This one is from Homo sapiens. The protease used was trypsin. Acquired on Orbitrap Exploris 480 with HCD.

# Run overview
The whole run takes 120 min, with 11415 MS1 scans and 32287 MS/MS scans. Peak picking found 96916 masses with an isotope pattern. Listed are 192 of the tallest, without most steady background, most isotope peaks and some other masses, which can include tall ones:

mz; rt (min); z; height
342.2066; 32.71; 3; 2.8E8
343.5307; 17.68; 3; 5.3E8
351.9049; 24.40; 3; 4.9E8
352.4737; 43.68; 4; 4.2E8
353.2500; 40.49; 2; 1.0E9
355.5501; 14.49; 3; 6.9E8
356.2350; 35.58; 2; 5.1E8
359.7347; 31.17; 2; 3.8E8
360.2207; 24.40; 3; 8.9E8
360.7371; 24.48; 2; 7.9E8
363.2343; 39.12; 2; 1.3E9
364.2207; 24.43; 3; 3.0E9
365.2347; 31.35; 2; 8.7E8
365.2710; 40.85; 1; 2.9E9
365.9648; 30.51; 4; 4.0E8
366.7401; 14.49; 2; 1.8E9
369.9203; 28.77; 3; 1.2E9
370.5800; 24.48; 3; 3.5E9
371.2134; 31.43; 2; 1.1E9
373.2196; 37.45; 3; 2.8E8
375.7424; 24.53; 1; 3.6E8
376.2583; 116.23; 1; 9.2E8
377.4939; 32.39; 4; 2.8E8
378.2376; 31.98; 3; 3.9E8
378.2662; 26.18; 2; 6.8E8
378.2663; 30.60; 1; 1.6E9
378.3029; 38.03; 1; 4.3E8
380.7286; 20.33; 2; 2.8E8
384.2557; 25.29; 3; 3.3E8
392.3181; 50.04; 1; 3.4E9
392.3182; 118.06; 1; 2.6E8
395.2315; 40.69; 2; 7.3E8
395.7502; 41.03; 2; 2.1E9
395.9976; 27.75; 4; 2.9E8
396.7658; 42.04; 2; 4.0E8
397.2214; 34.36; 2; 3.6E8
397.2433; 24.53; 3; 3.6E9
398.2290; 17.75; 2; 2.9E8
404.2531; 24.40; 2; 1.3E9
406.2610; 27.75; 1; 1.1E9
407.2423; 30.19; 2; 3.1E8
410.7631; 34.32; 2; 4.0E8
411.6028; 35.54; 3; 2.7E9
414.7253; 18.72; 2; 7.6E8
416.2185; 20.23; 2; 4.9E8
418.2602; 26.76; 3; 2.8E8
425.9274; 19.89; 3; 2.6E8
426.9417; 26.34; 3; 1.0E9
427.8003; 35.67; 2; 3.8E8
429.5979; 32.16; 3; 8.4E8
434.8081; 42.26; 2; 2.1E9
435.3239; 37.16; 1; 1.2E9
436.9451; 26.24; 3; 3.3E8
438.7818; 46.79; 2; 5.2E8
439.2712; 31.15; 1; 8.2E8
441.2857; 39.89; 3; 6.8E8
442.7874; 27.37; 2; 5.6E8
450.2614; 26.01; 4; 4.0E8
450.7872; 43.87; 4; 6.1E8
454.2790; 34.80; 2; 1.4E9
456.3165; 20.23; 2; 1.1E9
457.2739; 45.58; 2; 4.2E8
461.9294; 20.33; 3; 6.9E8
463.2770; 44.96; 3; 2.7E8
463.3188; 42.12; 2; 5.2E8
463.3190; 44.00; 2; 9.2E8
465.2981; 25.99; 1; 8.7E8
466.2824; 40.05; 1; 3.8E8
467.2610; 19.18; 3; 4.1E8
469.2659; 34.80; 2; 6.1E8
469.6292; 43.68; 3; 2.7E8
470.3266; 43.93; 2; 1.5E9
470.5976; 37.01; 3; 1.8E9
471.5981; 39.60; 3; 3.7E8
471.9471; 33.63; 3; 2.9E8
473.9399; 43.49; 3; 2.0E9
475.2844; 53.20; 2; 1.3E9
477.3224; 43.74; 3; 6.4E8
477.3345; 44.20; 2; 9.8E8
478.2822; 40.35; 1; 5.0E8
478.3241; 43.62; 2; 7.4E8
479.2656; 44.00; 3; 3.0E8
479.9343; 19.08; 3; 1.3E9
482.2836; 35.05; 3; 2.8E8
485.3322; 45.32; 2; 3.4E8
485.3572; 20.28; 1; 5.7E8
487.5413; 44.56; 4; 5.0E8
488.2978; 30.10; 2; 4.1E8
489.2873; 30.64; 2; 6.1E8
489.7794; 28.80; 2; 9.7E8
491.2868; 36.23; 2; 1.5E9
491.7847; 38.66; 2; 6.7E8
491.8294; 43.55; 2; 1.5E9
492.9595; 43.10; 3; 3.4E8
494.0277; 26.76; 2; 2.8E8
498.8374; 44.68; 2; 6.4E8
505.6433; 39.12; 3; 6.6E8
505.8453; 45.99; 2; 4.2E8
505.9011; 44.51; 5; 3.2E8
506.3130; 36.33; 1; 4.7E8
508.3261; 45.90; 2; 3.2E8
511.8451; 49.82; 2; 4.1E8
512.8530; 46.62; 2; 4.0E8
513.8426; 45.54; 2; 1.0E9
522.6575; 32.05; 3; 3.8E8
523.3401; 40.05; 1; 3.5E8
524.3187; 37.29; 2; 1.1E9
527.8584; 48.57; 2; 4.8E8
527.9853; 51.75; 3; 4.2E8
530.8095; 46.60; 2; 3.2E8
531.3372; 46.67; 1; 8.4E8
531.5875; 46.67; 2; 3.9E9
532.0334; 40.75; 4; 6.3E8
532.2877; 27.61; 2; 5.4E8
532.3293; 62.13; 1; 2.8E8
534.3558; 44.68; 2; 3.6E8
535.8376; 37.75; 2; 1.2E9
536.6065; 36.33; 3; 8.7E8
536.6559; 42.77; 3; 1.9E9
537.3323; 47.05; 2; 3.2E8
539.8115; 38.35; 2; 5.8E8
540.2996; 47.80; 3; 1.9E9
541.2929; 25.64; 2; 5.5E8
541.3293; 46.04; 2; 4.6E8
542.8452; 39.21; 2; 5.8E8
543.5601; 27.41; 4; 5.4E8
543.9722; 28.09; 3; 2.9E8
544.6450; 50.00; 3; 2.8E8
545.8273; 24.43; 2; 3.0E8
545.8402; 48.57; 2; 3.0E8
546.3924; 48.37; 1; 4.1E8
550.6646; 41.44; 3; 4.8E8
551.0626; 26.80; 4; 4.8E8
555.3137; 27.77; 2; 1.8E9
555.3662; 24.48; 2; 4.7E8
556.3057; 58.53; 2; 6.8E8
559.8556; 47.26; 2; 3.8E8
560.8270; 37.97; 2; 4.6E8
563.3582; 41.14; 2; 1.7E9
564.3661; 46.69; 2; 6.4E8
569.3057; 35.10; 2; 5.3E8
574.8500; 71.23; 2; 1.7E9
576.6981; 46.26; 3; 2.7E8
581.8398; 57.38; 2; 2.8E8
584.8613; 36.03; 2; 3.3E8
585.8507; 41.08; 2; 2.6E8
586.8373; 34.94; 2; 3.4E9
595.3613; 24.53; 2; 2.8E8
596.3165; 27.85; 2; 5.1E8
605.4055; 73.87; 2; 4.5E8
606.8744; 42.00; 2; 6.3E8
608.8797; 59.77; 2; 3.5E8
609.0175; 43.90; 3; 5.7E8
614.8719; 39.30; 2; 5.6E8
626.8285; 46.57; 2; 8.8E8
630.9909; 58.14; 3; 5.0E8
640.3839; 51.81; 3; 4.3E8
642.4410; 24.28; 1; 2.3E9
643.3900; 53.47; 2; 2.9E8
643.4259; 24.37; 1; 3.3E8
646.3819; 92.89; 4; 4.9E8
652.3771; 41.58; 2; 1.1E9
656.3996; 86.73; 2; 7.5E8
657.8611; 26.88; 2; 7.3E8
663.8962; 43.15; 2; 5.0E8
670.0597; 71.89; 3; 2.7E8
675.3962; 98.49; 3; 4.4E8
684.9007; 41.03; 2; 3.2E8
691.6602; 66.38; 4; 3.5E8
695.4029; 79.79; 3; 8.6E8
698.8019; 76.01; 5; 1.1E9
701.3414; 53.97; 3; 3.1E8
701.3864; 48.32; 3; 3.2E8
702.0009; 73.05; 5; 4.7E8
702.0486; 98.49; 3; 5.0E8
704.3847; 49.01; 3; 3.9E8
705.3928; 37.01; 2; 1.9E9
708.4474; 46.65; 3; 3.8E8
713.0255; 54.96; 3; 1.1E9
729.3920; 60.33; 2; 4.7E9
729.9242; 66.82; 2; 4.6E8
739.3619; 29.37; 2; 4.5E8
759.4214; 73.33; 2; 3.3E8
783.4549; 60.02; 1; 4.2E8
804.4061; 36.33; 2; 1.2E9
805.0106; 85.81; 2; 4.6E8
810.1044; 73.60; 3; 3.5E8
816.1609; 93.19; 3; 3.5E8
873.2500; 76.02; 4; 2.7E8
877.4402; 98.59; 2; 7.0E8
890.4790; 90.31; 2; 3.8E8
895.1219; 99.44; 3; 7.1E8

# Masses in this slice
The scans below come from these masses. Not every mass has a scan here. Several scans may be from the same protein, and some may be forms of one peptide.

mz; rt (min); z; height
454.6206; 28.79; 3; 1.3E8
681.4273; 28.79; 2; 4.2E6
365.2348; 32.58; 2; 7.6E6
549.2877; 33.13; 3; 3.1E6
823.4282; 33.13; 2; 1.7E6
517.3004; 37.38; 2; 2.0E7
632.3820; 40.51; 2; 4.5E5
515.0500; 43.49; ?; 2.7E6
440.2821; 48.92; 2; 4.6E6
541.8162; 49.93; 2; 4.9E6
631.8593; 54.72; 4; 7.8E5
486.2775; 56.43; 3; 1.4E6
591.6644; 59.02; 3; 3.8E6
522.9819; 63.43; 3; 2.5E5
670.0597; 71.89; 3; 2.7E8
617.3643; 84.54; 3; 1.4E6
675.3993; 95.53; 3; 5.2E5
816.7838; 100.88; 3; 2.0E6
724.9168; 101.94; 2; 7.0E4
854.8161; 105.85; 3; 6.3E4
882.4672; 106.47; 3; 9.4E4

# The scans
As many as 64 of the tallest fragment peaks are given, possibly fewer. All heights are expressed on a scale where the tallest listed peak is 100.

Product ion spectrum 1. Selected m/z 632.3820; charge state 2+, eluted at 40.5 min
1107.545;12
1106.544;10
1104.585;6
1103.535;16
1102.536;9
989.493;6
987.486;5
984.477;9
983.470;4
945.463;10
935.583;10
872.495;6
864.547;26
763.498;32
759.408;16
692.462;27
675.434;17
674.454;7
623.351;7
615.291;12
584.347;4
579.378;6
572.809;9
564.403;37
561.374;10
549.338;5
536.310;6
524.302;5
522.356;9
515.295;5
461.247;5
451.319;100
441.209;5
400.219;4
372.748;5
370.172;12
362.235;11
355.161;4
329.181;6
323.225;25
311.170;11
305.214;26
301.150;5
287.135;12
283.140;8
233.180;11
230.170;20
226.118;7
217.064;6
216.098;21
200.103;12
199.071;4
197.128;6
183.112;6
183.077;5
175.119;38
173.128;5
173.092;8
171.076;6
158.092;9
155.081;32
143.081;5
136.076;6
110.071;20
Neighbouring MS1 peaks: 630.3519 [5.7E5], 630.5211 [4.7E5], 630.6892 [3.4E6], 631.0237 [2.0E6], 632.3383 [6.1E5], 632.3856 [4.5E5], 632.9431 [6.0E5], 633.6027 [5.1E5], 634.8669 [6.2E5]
Peak labels: y1 at 451.319; y2 at 564.403; y4 at 763.498; y3 at 692.462; intact tag at 305.214; y5 at 864.547; y3-NH3 at 675.434; int(SQA) at 287.135; b3-H2O at 311.170; y6 at 935.583; int(QAT-H2O) at 283.140; y3-H2O at 674.454; b3 at 329.181; b2-H2O at 183.112; int(QAT) at 301.150; a2 at 173.128; b4 at 400.219
Suggested sequence: ISQATAQIK[TMTpro]
ID confidence: 99%
Source protein: Syntaxin-12 (STX12, Q86Y82)

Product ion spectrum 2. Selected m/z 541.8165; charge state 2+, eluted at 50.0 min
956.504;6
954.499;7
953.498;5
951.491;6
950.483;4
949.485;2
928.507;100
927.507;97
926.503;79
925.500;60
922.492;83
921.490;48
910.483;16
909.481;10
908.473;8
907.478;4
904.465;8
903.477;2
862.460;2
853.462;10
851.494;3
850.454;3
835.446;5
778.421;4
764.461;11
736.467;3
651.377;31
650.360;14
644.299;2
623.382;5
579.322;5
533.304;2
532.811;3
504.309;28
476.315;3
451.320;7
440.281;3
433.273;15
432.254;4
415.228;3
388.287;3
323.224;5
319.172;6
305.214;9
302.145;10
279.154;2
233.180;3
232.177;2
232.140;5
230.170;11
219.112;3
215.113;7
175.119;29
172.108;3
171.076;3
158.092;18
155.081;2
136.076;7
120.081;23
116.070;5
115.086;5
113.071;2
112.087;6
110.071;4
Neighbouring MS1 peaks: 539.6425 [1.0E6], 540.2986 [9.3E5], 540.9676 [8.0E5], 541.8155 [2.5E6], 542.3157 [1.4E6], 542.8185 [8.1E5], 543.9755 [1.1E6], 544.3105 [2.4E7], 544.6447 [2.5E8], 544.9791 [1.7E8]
Peak labels: b3 at 651.377; y1 at 175.119; b2 at 504.309; immonium F at 120.081; y1-NH3 at 158.092; b1 at 433.273; y6 at 650.360; b4 at 764.461; y3-NH3 at 302.145; intact tag at 305.214; y2-NH3 at 215.113; immonium R-NH3 at 112.087; y3 at 319.172; y5 at 579.322; y2 at 232.140; a3 at 623.382; y4 at 432.254; precursor-H2O(2+) at 532.811; b5 at 851.494; y4-NH3 at 415.228; a2 at 476.315; a4 at 736.467; precursor-NH3(2+) at 533.304
Suggested sequence: [TMTpro]-QAFLSGR
ID confidence: 99%
Source protein: Aldehyde dehydrogenase family 3 member A2 (ALDH3A2, P51648)

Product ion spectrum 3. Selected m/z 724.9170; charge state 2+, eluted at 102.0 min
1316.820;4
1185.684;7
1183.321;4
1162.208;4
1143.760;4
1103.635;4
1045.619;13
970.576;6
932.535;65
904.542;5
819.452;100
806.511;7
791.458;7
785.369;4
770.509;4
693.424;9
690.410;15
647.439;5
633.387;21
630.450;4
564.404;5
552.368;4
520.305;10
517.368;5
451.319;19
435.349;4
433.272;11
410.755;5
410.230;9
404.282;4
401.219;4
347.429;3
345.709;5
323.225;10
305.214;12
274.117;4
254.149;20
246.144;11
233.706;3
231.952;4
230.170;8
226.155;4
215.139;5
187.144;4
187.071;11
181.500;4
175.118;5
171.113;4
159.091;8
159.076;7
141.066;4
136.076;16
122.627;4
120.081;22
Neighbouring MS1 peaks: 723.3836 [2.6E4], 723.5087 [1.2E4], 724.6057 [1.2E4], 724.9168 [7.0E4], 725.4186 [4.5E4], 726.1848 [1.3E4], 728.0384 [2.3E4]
Peak labels: b5 at 819.452; b6 at 932.535; b3 at 633.387; b4 at 690.410; b7 at 1045.619; intact tag at 305.214; y2 at 246.144; b1 at 433.272; int(GE) at 187.071; b2 at 520.305; b9-H2O at 1185.684; a5 at 791.458; int(GT) at 159.076; int(TL) at 215.139; a6 at 904.542; int(GT-H2O) at 141.066; int(TL-CO) at 187.144; int(LG) at 171.113
Suggested sequence: [TMTpro]-QSLGELIGTLN
ID confidence: 99%
Source protein: Triosephosphate isomerase (TPI1, P60174)

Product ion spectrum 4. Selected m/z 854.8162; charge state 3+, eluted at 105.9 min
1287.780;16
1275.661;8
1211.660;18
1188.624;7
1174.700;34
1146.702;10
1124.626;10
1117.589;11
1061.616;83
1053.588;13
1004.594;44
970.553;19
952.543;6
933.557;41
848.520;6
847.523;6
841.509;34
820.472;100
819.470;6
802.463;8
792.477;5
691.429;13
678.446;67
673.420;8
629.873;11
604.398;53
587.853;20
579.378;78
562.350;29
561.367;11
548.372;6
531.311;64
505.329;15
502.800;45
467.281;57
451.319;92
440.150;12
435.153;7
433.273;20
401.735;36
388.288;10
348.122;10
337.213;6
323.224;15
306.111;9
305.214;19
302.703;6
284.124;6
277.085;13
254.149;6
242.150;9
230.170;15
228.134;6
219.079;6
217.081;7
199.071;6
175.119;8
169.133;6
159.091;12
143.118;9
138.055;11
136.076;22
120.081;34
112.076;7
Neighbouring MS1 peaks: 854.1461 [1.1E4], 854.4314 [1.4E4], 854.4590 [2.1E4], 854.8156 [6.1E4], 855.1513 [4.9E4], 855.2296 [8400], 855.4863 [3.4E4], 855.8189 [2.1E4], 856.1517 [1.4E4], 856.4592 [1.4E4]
Peak labels: b5 at 820.472; y1 at 451.319; b8 at 1061.616; y2 at 579.378; y3 at 678.446; b3 at 604.398; b7 at 1004.594; b6 at 933.557; y4 at 841.509; b9 at 1174.700; y2-NH3 at 562.350; immonium Y at 136.076; intact tag at 305.214; y5 at 970.553; y8-CH4SO at 1211.660; b10 at 1287.780; b2 at 505.329; y6-CH4SO at 1053.588; int(M[Oxidation]E) at 277.085; b4 at 691.429; int(M[Oxidation]EY) at 440.150; y2-H2O at 561.367; y6 at 1117.589; a9 at 1146.702; int(AM[Oxidation]E) at 348.122; y7-CH4SO at 1124.626; int(LAG) at 242.150; int(SAM[Oxidation]) at 306.111; y8 at 1275.661; b5-H2O at 802.463; b4-H2O at 673.420; y7 at 1188.624; int(SAM[Oxidation]E) at 435.153; int(SE) at 217.081; int(SE-H2O) at 199.071; int(VQ) at 228.134; y5-H2O at 952.543; int(AM[Oxidation]) at 219.079; a5 at 792.477
Suggested sequence: [TMTpro]-SIVSELAGLLSAM[Oxidation]EYVQK[TMTpro]
ID confidence: 99%
Source protein: Signal transducer and activator of transcription 3 (STAT3, P40763)

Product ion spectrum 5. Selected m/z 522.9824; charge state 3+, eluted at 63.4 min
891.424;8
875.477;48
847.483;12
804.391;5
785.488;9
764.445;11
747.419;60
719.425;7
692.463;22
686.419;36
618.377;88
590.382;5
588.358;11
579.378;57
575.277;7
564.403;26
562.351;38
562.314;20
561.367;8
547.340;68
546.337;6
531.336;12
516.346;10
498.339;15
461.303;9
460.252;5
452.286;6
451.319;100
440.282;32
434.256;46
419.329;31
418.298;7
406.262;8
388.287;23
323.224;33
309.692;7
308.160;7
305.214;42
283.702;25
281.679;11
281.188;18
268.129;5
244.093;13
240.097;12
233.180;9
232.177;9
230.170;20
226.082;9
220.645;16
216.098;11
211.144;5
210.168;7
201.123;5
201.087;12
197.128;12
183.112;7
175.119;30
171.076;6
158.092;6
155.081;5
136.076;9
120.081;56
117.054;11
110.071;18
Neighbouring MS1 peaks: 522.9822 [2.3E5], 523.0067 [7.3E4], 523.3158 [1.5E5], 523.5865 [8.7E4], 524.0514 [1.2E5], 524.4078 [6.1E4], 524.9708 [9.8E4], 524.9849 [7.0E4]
Peak labels: y1 at 451.319; b3 at 618.377; b2 at 547.340; b4 at 747.419; y2 at 579.378; b5 at 875.477; b1 at 434.256; intact tag at 305.214; y2-NH3 at 562.351; y3 at 692.463; int(AQ[Deamidated]) at 201.087; a5 at 847.483; y2-NH3(2+) at 281.679; a1 at 406.262; y2-H2O at 561.367; a4 at 719.425; a3 at 590.382
Suggested sequence: [TMTpro]-ELAQ[Deamidated]QIQK[TMTpro]
ID confidence: 98%
Source protein: Eukaryotic initiation factor 4A-I (EIF4A1, P60842) (or a close relative)

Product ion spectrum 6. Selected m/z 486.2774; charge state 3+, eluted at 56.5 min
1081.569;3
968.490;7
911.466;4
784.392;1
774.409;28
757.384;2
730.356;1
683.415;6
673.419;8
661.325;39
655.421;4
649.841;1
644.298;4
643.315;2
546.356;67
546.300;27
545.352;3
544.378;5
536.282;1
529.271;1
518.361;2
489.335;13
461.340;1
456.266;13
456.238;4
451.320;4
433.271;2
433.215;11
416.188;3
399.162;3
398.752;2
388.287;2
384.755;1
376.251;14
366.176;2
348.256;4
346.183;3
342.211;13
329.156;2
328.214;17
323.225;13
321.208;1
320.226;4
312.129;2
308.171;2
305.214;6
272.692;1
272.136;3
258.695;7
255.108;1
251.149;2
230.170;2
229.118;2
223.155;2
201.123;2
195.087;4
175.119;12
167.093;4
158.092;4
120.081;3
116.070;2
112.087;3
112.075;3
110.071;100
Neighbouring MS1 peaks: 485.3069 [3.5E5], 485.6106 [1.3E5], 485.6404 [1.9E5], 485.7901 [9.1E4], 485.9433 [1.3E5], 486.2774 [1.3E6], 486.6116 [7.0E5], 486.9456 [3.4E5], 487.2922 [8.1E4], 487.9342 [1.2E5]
Peak labels: immonium H at 110.071; b3 at 546.356; y6 at 661.325; y7 at 774.409; y5 at 546.300; b1 at 376.251; b6(2+) at 456.266; b4(2+) at 342.211; b2 at 489.335; y1 at 175.119; y4 at 433.215; y9 at 968.490; intact tag at 305.214; b4 at 683.415; a1 at 348.256; int(GH) at 195.087; y1-NH3 at 158.092; a4 at 655.421; int(GH-CO) at 167.093; y8(2+) at 456.238; y8 at 911.466; y6-NH3 at 644.298; y4-NH3 at 416.188; y10 at 1081.569; immonium R-NH3 at 112.087; y3 at 346.183; y2-NH3 at 272.136; int(HL-CO) at 223.155; int(LD) at 229.118; int(LS) at 201.123; y3-NH3 at 329.156; int(LGH) at 308.171; y6-H2O at 643.315; int(HL) at 251.149; b5(2+) at 398.752; int(HLD) at 366.176; a3 at 518.361; y7-NH3 at 757.384; a2 at 461.340; y5-NH3 at 529.271
Suggested sequence: [TMTpro]-ALGHLDLSGNR
ID confidence: 99%
Source protein: Leucine-rich alpha-2-glycoprotein (LRG1, P02750)

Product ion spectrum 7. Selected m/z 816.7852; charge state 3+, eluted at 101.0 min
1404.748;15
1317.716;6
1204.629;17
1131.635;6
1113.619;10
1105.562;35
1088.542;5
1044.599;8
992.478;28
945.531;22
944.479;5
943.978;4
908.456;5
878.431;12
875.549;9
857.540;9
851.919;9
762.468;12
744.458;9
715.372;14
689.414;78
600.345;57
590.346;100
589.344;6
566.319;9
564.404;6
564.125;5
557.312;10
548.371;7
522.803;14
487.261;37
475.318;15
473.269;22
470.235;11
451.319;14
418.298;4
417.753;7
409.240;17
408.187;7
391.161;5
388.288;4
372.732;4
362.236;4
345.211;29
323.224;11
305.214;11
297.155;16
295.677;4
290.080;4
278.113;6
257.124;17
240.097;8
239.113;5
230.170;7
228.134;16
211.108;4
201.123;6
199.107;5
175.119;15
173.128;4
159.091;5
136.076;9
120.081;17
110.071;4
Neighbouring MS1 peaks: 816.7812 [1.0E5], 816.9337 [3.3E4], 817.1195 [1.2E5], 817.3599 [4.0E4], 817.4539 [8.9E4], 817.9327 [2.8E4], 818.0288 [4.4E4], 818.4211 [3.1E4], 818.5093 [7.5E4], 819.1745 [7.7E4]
Peak labels: b3 at 590.346; b4 at 689.414; y5 at 600.345; y4 at 487.261; y9 at 1105.562; y8 at 992.478; b6 at 945.531; y10 at 1204.629; int(QQ) at 257.124; int(VQ) at 228.134; y1 at 175.119; y12 at 1404.748; b2 at 475.318; y6 at 715.372; y7 at 878.431; intact tag at 305.214; y4-NH3 at 470.235; b8-H2O at 1113.619; immonium Y at 136.076; b7 at 1044.599; b8 at 1131.635; int(NY) at 278.113; y11 at 1317.716; int(SL) at 201.123; int(PT) at 199.107; y9-NH3 at 1088.542; int(SL-CO) at 173.128; b1 at 362.236
Suggested sequence: [TMTpro]-GIDVQQVSLVINYDLPTNR
ID confidence: 99%
Source protein: Eukaryotic initiation factor 4A-I (EIF4A1, P60842) (or a close relative)

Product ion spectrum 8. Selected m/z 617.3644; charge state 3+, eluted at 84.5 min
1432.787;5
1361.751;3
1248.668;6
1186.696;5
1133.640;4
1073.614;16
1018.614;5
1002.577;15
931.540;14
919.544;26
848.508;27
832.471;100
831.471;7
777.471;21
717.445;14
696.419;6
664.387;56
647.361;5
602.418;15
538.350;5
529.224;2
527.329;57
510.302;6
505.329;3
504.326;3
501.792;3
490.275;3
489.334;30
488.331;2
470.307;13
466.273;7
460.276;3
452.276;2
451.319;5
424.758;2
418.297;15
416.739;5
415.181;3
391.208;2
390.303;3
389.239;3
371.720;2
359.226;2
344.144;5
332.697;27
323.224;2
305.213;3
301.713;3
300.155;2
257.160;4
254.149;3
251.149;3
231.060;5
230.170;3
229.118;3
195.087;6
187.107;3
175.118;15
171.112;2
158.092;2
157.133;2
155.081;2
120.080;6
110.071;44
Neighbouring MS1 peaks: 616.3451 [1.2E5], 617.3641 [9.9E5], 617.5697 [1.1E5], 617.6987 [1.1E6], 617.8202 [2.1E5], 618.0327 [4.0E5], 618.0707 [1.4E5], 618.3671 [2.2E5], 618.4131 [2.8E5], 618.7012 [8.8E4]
Peak labels: b5 at 832.471; y5 at 527.329; y6 at 664.387; immonium H at 110.071; b2 at 489.334; y8 at 848.508; y6(2+) at 332.697; y9 at 919.544; y7 at 777.471; b8 at 1073.614; b1 at 418.297; b3 at 602.418; y1 at 175.118; b7 at 1002.577; b4 at 717.445; b6 at 931.540; y4 at 470.307; y5-NH3 at 510.302; y12 at 1248.668; int(HG) at 195.087; int(DD) at 231.060; int(LDD) at 344.144; y10 at 1018.614; y14 at 1432.787; b9 at 1186.696; y6-NH3 at 647.361; y2-NH3 at 257.160; y11 at 1133.640; intact tag at 305.213; int(LH) at 251.149; int(LD) at 229.118; y13 at 1361.751; int(GPV) at 254.149; y9(2+) at 460.276; a1 at 390.303; int(ALDD) at 415.181; y7(2+) at 389.239; y8(2+) at 424.758; int(HGPV) at 391.208; y1-NH3 at 158.092; int(GP) at 155.081; int(VA) at 171.112; int(ALD) at 300.155
Suggested sequence: [TMTpro]-LALDDVAALHGPVVR
ID confidence: 99%
Source protein: L-amino-acid oxidase (IL4I1, Q96RQ9)

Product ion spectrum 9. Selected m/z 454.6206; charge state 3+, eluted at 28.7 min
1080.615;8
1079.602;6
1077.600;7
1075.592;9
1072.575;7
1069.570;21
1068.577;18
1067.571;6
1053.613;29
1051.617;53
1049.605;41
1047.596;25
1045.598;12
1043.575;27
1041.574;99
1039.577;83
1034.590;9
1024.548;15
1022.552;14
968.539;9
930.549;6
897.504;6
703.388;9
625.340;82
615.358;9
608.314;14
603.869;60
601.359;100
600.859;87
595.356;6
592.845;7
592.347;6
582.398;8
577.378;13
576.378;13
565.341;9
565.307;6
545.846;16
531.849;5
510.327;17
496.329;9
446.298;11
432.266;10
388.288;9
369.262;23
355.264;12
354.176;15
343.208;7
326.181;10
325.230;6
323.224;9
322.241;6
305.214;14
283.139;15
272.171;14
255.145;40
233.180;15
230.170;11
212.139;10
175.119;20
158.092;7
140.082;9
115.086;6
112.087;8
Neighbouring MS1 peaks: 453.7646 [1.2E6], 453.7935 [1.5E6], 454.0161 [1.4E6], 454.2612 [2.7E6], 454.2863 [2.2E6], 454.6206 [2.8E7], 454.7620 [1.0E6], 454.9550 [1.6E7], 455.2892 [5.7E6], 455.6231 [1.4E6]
Peak labels: y6 at 625.340; y2-NH3 at 255.145; b1(2+) at 369.262; y1 at 175.119; b4(2+) at 510.327; b5(2+) at 545.846; int(PGQ) at 283.139; int(PGQA) at 354.176; y6-NH3 at 608.314; intact tag at 305.214; y2 at 272.171; b3(2+) at 446.298; y3-NH3 at 326.181; immonium R-NH3 at 112.087; y1-NH3 at 158.092; y3 at 343.208
Suggested sequence: [TMTpro]-K[TMTpro]PGQAPR
ID confidence: 98%
Source protein: Immunoglobulin kappa variable 3-20 (IGKV3-20, P01619) (or a close relative)

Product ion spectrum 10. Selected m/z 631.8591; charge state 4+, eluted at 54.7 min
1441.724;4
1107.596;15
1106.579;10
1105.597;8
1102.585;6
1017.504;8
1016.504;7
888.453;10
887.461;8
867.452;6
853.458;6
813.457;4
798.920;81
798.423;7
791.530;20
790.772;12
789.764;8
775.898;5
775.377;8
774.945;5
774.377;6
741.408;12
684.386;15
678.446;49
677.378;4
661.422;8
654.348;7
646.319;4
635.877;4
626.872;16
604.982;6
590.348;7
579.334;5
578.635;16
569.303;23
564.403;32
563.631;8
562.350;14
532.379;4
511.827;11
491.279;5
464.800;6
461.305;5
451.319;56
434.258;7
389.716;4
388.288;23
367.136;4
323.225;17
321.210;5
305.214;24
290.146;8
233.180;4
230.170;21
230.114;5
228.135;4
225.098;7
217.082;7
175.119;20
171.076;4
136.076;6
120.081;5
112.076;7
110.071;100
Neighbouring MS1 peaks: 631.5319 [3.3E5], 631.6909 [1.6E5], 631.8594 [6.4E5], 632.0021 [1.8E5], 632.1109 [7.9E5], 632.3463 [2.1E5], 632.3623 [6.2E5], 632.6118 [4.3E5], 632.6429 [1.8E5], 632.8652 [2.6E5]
Peak labels: immonium H at 110.071; b9(2+) at 798.920; y1 at 451.319; y3 at 678.446; y2 at 564.403; intact tag at 305.214; y4 at 791.530; b10(3+) at 578.635; b6(2+) at 626.872; b7(2+) at 684.386; b5(2+) at 562.350; b8(2+) at 741.408; b4(2+) at 511.827; y3-NH3 at 661.422; b1 at 434.258; b3 at 590.348; b12(3+) at 654.348; b10(2+) at 867.452; y5(2+) at 464.800; y7(2+) at 579.334; b2 at 491.279; int(NDH) at 367.136; int(VK[TMTpro]) at 532.379; int(IN) at 228.135
Suggested sequence: [TMTpro]-EGVK[TMTpro]TEN[Deamidated]NDHINLK[TMTpro]
ID confidence: 98%
Source protein: Small ubiquitin-related modifier 2 (SUMO2, P61956)

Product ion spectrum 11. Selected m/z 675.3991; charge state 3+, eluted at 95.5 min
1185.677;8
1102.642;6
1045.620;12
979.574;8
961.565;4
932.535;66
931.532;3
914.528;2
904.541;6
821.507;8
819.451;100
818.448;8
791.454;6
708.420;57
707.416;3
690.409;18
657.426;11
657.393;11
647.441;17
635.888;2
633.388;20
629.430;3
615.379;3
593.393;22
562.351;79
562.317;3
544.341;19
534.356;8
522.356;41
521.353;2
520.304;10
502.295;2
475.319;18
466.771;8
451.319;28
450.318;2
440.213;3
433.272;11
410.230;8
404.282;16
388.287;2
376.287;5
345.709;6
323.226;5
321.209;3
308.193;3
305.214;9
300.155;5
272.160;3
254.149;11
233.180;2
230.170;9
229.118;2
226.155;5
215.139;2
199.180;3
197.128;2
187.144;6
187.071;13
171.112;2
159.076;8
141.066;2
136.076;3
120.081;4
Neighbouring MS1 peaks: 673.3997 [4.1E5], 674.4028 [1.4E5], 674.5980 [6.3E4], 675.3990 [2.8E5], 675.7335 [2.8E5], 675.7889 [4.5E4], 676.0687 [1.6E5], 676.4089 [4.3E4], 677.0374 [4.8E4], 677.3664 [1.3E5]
Against scan 3, the neutral mass is about 575.36 Da heavier. Shared peaks include that scan's b1, b2, b3, b4, b5, b6 and b7. Moved by the same mass: scan 3's y2 to 821.507 (y5 here).
Peak labels: b5 at 819.451; b6 at 932.535; y4 at 708.420; y2 at 522.356; y1 at 451.319; y3 at 593.393; b3 at 633.388; b4 at 690.409; int(GE) at 187.071; b7 at 1045.620; int(IGT-H2O) at 254.149; b1 at 433.272; b2 at 520.304; intact tag at 305.214; y7 at 979.574; y5 at 821.507; b9-H2O at 1185.677; int(GT) at 159.076; y6-H2O at 904.541; b8 at 1102.642; int(TL-CO) at 187.144; a5 at 791.454; int(LGE) at 300.155; y7-H2O at 961.565; int(IGT) at 272.160; b3-H2O at 615.379; b6-H2O at 914.528; b2-H2O at 502.295; int(LN[Deamidated]) at 229.118; int(TL) at 215.139; int(GT-H2O) at 141.066; int(TL-H2O) at 197.128; int(LG) at 171.112
Suggested sequence: [TMTpro]-QSLGELIGTLN[Deamidated]AAK[TMTpro]
ID confidence: 99%
Source protein: Triosephosphate isomerase (TPI1, P60174)

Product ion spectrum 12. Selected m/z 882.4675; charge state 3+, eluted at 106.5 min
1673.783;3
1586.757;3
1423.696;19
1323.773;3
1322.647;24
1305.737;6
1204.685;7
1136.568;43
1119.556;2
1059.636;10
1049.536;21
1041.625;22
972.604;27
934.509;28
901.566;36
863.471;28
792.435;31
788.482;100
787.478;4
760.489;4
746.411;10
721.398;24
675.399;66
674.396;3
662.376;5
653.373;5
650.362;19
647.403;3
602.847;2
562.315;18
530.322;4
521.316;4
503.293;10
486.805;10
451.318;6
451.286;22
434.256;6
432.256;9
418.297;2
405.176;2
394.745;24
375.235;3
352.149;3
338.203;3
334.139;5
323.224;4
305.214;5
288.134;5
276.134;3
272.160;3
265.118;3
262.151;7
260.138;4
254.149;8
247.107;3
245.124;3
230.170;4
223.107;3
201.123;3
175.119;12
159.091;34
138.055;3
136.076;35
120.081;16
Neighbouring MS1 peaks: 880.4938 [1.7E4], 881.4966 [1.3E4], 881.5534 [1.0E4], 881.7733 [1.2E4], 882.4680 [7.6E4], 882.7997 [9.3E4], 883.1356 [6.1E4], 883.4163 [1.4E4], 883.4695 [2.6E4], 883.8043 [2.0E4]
Peak labels: b5 at 788.482; b4 at 675.399; y12 at 1136.568; b6 at 901.566; immonium Y at 136.076; immonium W at 159.091; y8 at 792.435; y9 at 863.471; y10 at 934.509; b7 at 972.604; y7 at 721.398; y13 at 1322.647; b8-H2O at 1041.625; y11 at 1049.536; y6 at 650.362; y14 at 1423.696; b3 at 562.315; immonium F at 120.081; y1 at 175.119; y5 at 503.293; b8 at 1059.636; y4 at 432.256; int(LAS-H2O) at 254.149; y2 at 262.151; b9-H2O at 1204.685; b1 at 434.256; b10-H2O at 1305.737; int(SYT-H2O) at 334.139; intact tag at 305.214; int(TW) at 288.134; a5 at 760.489; int(TW-CO) at 260.138; int(YT) at 265.118; y16 at 1673.783; a4 at 647.403; y15 at 1586.757; y3 at 375.235; y2-NH3 at 245.124; int(SYT) at 352.149; int(LAS) at 272.160; int(LS) at 201.123; int(FAG) at 276.134; int(YT-H2O) at 247.107
Suggested sequence: [TMTpro]-EGALLLASYTWSDAAAAFAGLSR
ID confidence: 99%
Source protein: L-amino-acid oxidase (IL4I1, Q96RQ9)

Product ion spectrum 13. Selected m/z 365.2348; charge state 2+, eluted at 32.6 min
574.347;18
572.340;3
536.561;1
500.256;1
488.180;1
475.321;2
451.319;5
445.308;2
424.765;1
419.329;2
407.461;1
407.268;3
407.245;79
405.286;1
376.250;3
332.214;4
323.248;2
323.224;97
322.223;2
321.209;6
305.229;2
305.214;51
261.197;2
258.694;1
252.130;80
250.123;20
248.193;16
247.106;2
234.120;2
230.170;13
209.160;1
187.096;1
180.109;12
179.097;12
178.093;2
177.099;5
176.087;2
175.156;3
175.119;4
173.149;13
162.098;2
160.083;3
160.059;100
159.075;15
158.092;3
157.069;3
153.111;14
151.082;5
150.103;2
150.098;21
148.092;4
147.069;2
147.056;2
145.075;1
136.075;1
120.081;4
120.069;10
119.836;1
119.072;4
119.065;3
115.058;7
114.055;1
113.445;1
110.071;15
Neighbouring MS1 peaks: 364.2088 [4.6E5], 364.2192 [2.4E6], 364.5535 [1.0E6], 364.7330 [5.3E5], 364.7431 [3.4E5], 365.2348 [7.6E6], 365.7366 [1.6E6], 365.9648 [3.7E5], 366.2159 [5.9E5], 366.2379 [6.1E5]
Peak labels: none made
Suggested sequence: unidentified

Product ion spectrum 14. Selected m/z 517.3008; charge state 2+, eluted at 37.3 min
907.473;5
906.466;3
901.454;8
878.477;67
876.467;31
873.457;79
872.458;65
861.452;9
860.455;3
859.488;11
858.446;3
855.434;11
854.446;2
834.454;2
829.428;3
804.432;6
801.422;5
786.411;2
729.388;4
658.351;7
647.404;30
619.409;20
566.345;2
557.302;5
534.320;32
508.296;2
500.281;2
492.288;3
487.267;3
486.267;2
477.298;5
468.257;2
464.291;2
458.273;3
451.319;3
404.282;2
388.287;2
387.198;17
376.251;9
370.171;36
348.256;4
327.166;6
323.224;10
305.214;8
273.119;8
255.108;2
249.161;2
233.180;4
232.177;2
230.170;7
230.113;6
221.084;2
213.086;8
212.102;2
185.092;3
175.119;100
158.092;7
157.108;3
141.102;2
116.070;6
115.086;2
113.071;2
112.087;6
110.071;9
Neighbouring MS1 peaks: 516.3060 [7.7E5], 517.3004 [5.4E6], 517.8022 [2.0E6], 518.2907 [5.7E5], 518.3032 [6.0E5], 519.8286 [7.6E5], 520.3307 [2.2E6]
Peak labels: y1 at 175.119; y3-NH3 at 370.171; b3 at 534.320; b4 at 647.404; a4 at 619.409; y3 at 387.198; b6 at 859.488; b1 at 376.251; y2-NH3 at 273.119; intact tag at 305.214; y6 at 658.351; y1-NH3 at 158.092; immonium R-NH3 at 112.087; y5 at 557.302; b2 at 477.298; a1 at 348.256; y1-H2O at 157.108; y4 at 500.281; precursor-H2O(2+) at 508.296
Suggested sequence: [TMTpro]-ATGIPDR
ID confidence: 95%
Source protein: Immunoglobulin kappa variable 3-20 (IGKV3-20, P01619) (or a close relative)

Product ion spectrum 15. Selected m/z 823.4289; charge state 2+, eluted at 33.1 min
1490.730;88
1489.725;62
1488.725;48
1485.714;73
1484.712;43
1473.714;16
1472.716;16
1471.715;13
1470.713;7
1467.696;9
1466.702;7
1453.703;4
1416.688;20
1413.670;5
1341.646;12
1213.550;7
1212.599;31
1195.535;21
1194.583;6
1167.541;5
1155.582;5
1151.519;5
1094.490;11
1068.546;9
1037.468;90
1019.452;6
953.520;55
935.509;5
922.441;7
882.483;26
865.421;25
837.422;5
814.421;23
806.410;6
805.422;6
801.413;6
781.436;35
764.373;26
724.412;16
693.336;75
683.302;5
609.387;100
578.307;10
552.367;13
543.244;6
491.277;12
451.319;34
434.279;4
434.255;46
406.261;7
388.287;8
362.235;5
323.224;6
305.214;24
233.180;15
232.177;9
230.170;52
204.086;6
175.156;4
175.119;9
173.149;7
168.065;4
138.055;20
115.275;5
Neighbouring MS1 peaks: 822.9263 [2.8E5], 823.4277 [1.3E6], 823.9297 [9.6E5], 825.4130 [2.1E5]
Peak labels: y3 at 609.387; b8 at 1037.468; b4 at 693.336; y7 at 953.520; b1 at 434.255; y5 at 781.436; y1 at 451.319; y10 at 1212.599; y6 at 882.483; b5 at 764.373; b6 at 865.421; intact tag at 305.214; precursor-H2O(2+) at 814.421; b10 at 1195.535; y4 at 724.412; y2 at 552.367; b2 at 491.277; b9 at 1094.490; b3 at 578.307; y8 at 1068.546; a1 at 406.261; b7 at 922.441; b8-H2O at 1019.452; y10-H2O at 1194.583; y9 at 1155.582; a10 at 1167.541; a6 at 837.422; y7-H2O at 935.509
Suggested sequence: [TMTpro]-EGSDATGDGTK[TMTpro]
ID confidence: 99%
Source protein: Asparagine--tRNA ligase, cytoplasmic (NARS1, O43776)

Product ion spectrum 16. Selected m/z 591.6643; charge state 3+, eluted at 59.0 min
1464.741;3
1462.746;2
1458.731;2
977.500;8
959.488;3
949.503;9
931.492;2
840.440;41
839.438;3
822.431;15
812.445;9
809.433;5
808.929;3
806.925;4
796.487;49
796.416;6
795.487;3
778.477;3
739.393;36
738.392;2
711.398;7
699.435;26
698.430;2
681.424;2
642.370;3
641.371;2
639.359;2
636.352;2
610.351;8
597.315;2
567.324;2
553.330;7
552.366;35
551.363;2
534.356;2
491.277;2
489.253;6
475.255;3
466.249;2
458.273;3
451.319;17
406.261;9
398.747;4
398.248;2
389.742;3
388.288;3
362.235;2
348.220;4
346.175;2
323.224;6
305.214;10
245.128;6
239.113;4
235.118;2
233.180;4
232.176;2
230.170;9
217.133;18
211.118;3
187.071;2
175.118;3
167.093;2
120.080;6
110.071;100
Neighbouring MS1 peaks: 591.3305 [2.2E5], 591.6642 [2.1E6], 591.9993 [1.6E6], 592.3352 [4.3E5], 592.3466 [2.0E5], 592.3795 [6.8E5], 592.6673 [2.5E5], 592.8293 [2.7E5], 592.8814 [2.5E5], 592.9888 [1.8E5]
Peak labels: immonium H at 110.071; y4 at 796.487; b5 at 840.440; b4 at 739.393; y2 at 552.366; y3 at 699.435; int(PF-CO) at 217.133; y1 at 451.319; b5-H2O at 822.431; intact tag at 305.214; a5 at 812.445; b1 at 406.261; a6 at 949.503; b3 at 610.351; b6 at 977.500; a4 at 711.398; b2 at 553.330; int(PF) at 245.128; b6(2+) at 489.253; immonium F at 120.080; y4(2+) at 398.747; int(TH) at 239.113; int(TH-CO) at 211.118; b6-H2O at 959.488; y5-H2O(2+) at 458.273; y4-H2O(2+) at 389.742; y4-H2O at 778.477; y2-H2O at 534.356; y3-H2O at 681.424; int(HP) at 235.118; int(GE) at 187.071; int(PFT) at 346.175
Suggested sequence: [TMTpro]-TFGETHPFTK[TMTpro]
ID confidence: 99%
Source protein: Leukotriene A-4 hydrolase (LTA4H, P09960)

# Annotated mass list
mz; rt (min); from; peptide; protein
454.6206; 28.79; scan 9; [TMTpro]-K[TMTpro]PGQAPR; IGKV3-20 (or a close relative)
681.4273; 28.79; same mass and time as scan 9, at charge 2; [TMTpro]-K[TMTpro]PGQAPR; IGKV3-20 (or a close relative)
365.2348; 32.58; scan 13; unknown; -
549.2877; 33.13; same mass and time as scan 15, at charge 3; [TMTpro]-EGSDATGDGTK[TMTpro]; NARS1
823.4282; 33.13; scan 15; [TMTpro]-EGSDATGDGTK[TMTpro]; NARS1
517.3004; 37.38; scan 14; [TMTpro]-ATGIPDR; IGKV3-20 (or a close relative)
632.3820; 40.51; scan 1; ISQATAQIK[TMTpro]; STX12
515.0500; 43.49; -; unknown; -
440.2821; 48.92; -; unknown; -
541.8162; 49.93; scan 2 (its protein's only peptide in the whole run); [TMTpro]-QAFLSGR; ALDH3A2 (rests on one peptide)
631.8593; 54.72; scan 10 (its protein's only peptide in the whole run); [TMTpro]-EGVK[TMTpro]TEN[Deamidated]NDHINLK[TMTpro]; SUMO2 (rests on one peptide)
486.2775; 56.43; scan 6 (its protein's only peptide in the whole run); [TMTpro]-ALGHLDLSGNR; LRG1 (rests on one peptide)
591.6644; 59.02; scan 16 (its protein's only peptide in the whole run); [TMTpro]-TFGETHPFTK[TMTpro]; LTA4H (rests on one peptide)
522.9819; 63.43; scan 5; [TMTpro]-ELAQ[Deamidated]QIQK[TMTpro]; EIF4A1 (or a close relative)
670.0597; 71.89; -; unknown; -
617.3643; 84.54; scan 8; [TMTpro]-LALDDVAALHGPVVR; IL4I1
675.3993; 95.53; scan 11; [TMTpro]-QSLGELIGTLN[Deamidated]AAK[TMTpro]; TPI1
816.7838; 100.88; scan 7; [TMTpro]-GIDVQQVSLVINYDLPTNR; EIF4A1 (or a close relative)
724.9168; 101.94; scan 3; [TMTpro]-QSLGELIGTLN; TPI1
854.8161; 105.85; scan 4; [TMTpro]-SIVSELAGLLSAM[Oxidation]EYVQK[TMTpro]; STAT3
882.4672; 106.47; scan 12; [TMTpro]-EGALLLASYTWSDAAAAFAGLSR; IL4I1

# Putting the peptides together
- Scans 3 and 11: 2 peptides of Triosephosphate isomerase (TPI1, P60174). These scans cover residues 20-33 of its 249 residues.
- Scans 5 and 7: 2 peptides of Eukaryotic initiation factor 4A-I (EIF4A1, P60842). These scans cover residues 111-118 and 335-353 of its 406 residues. Each could also come from a close relative.
- Scans 8 and 12: 2 peptides of L-amino-acid oxidase (IL4I1, Q96RQ9). These scans cover residues 390-412 and 418-432 of its 567 residues.
- Scans 9 and 14: 2 peptides of Immunoglobulin kappa variable 3-20 (IGKV3-20, P01619). These scans cover residues 60-66 and 76-82 of its 116 residues. Each could also come from a close relative.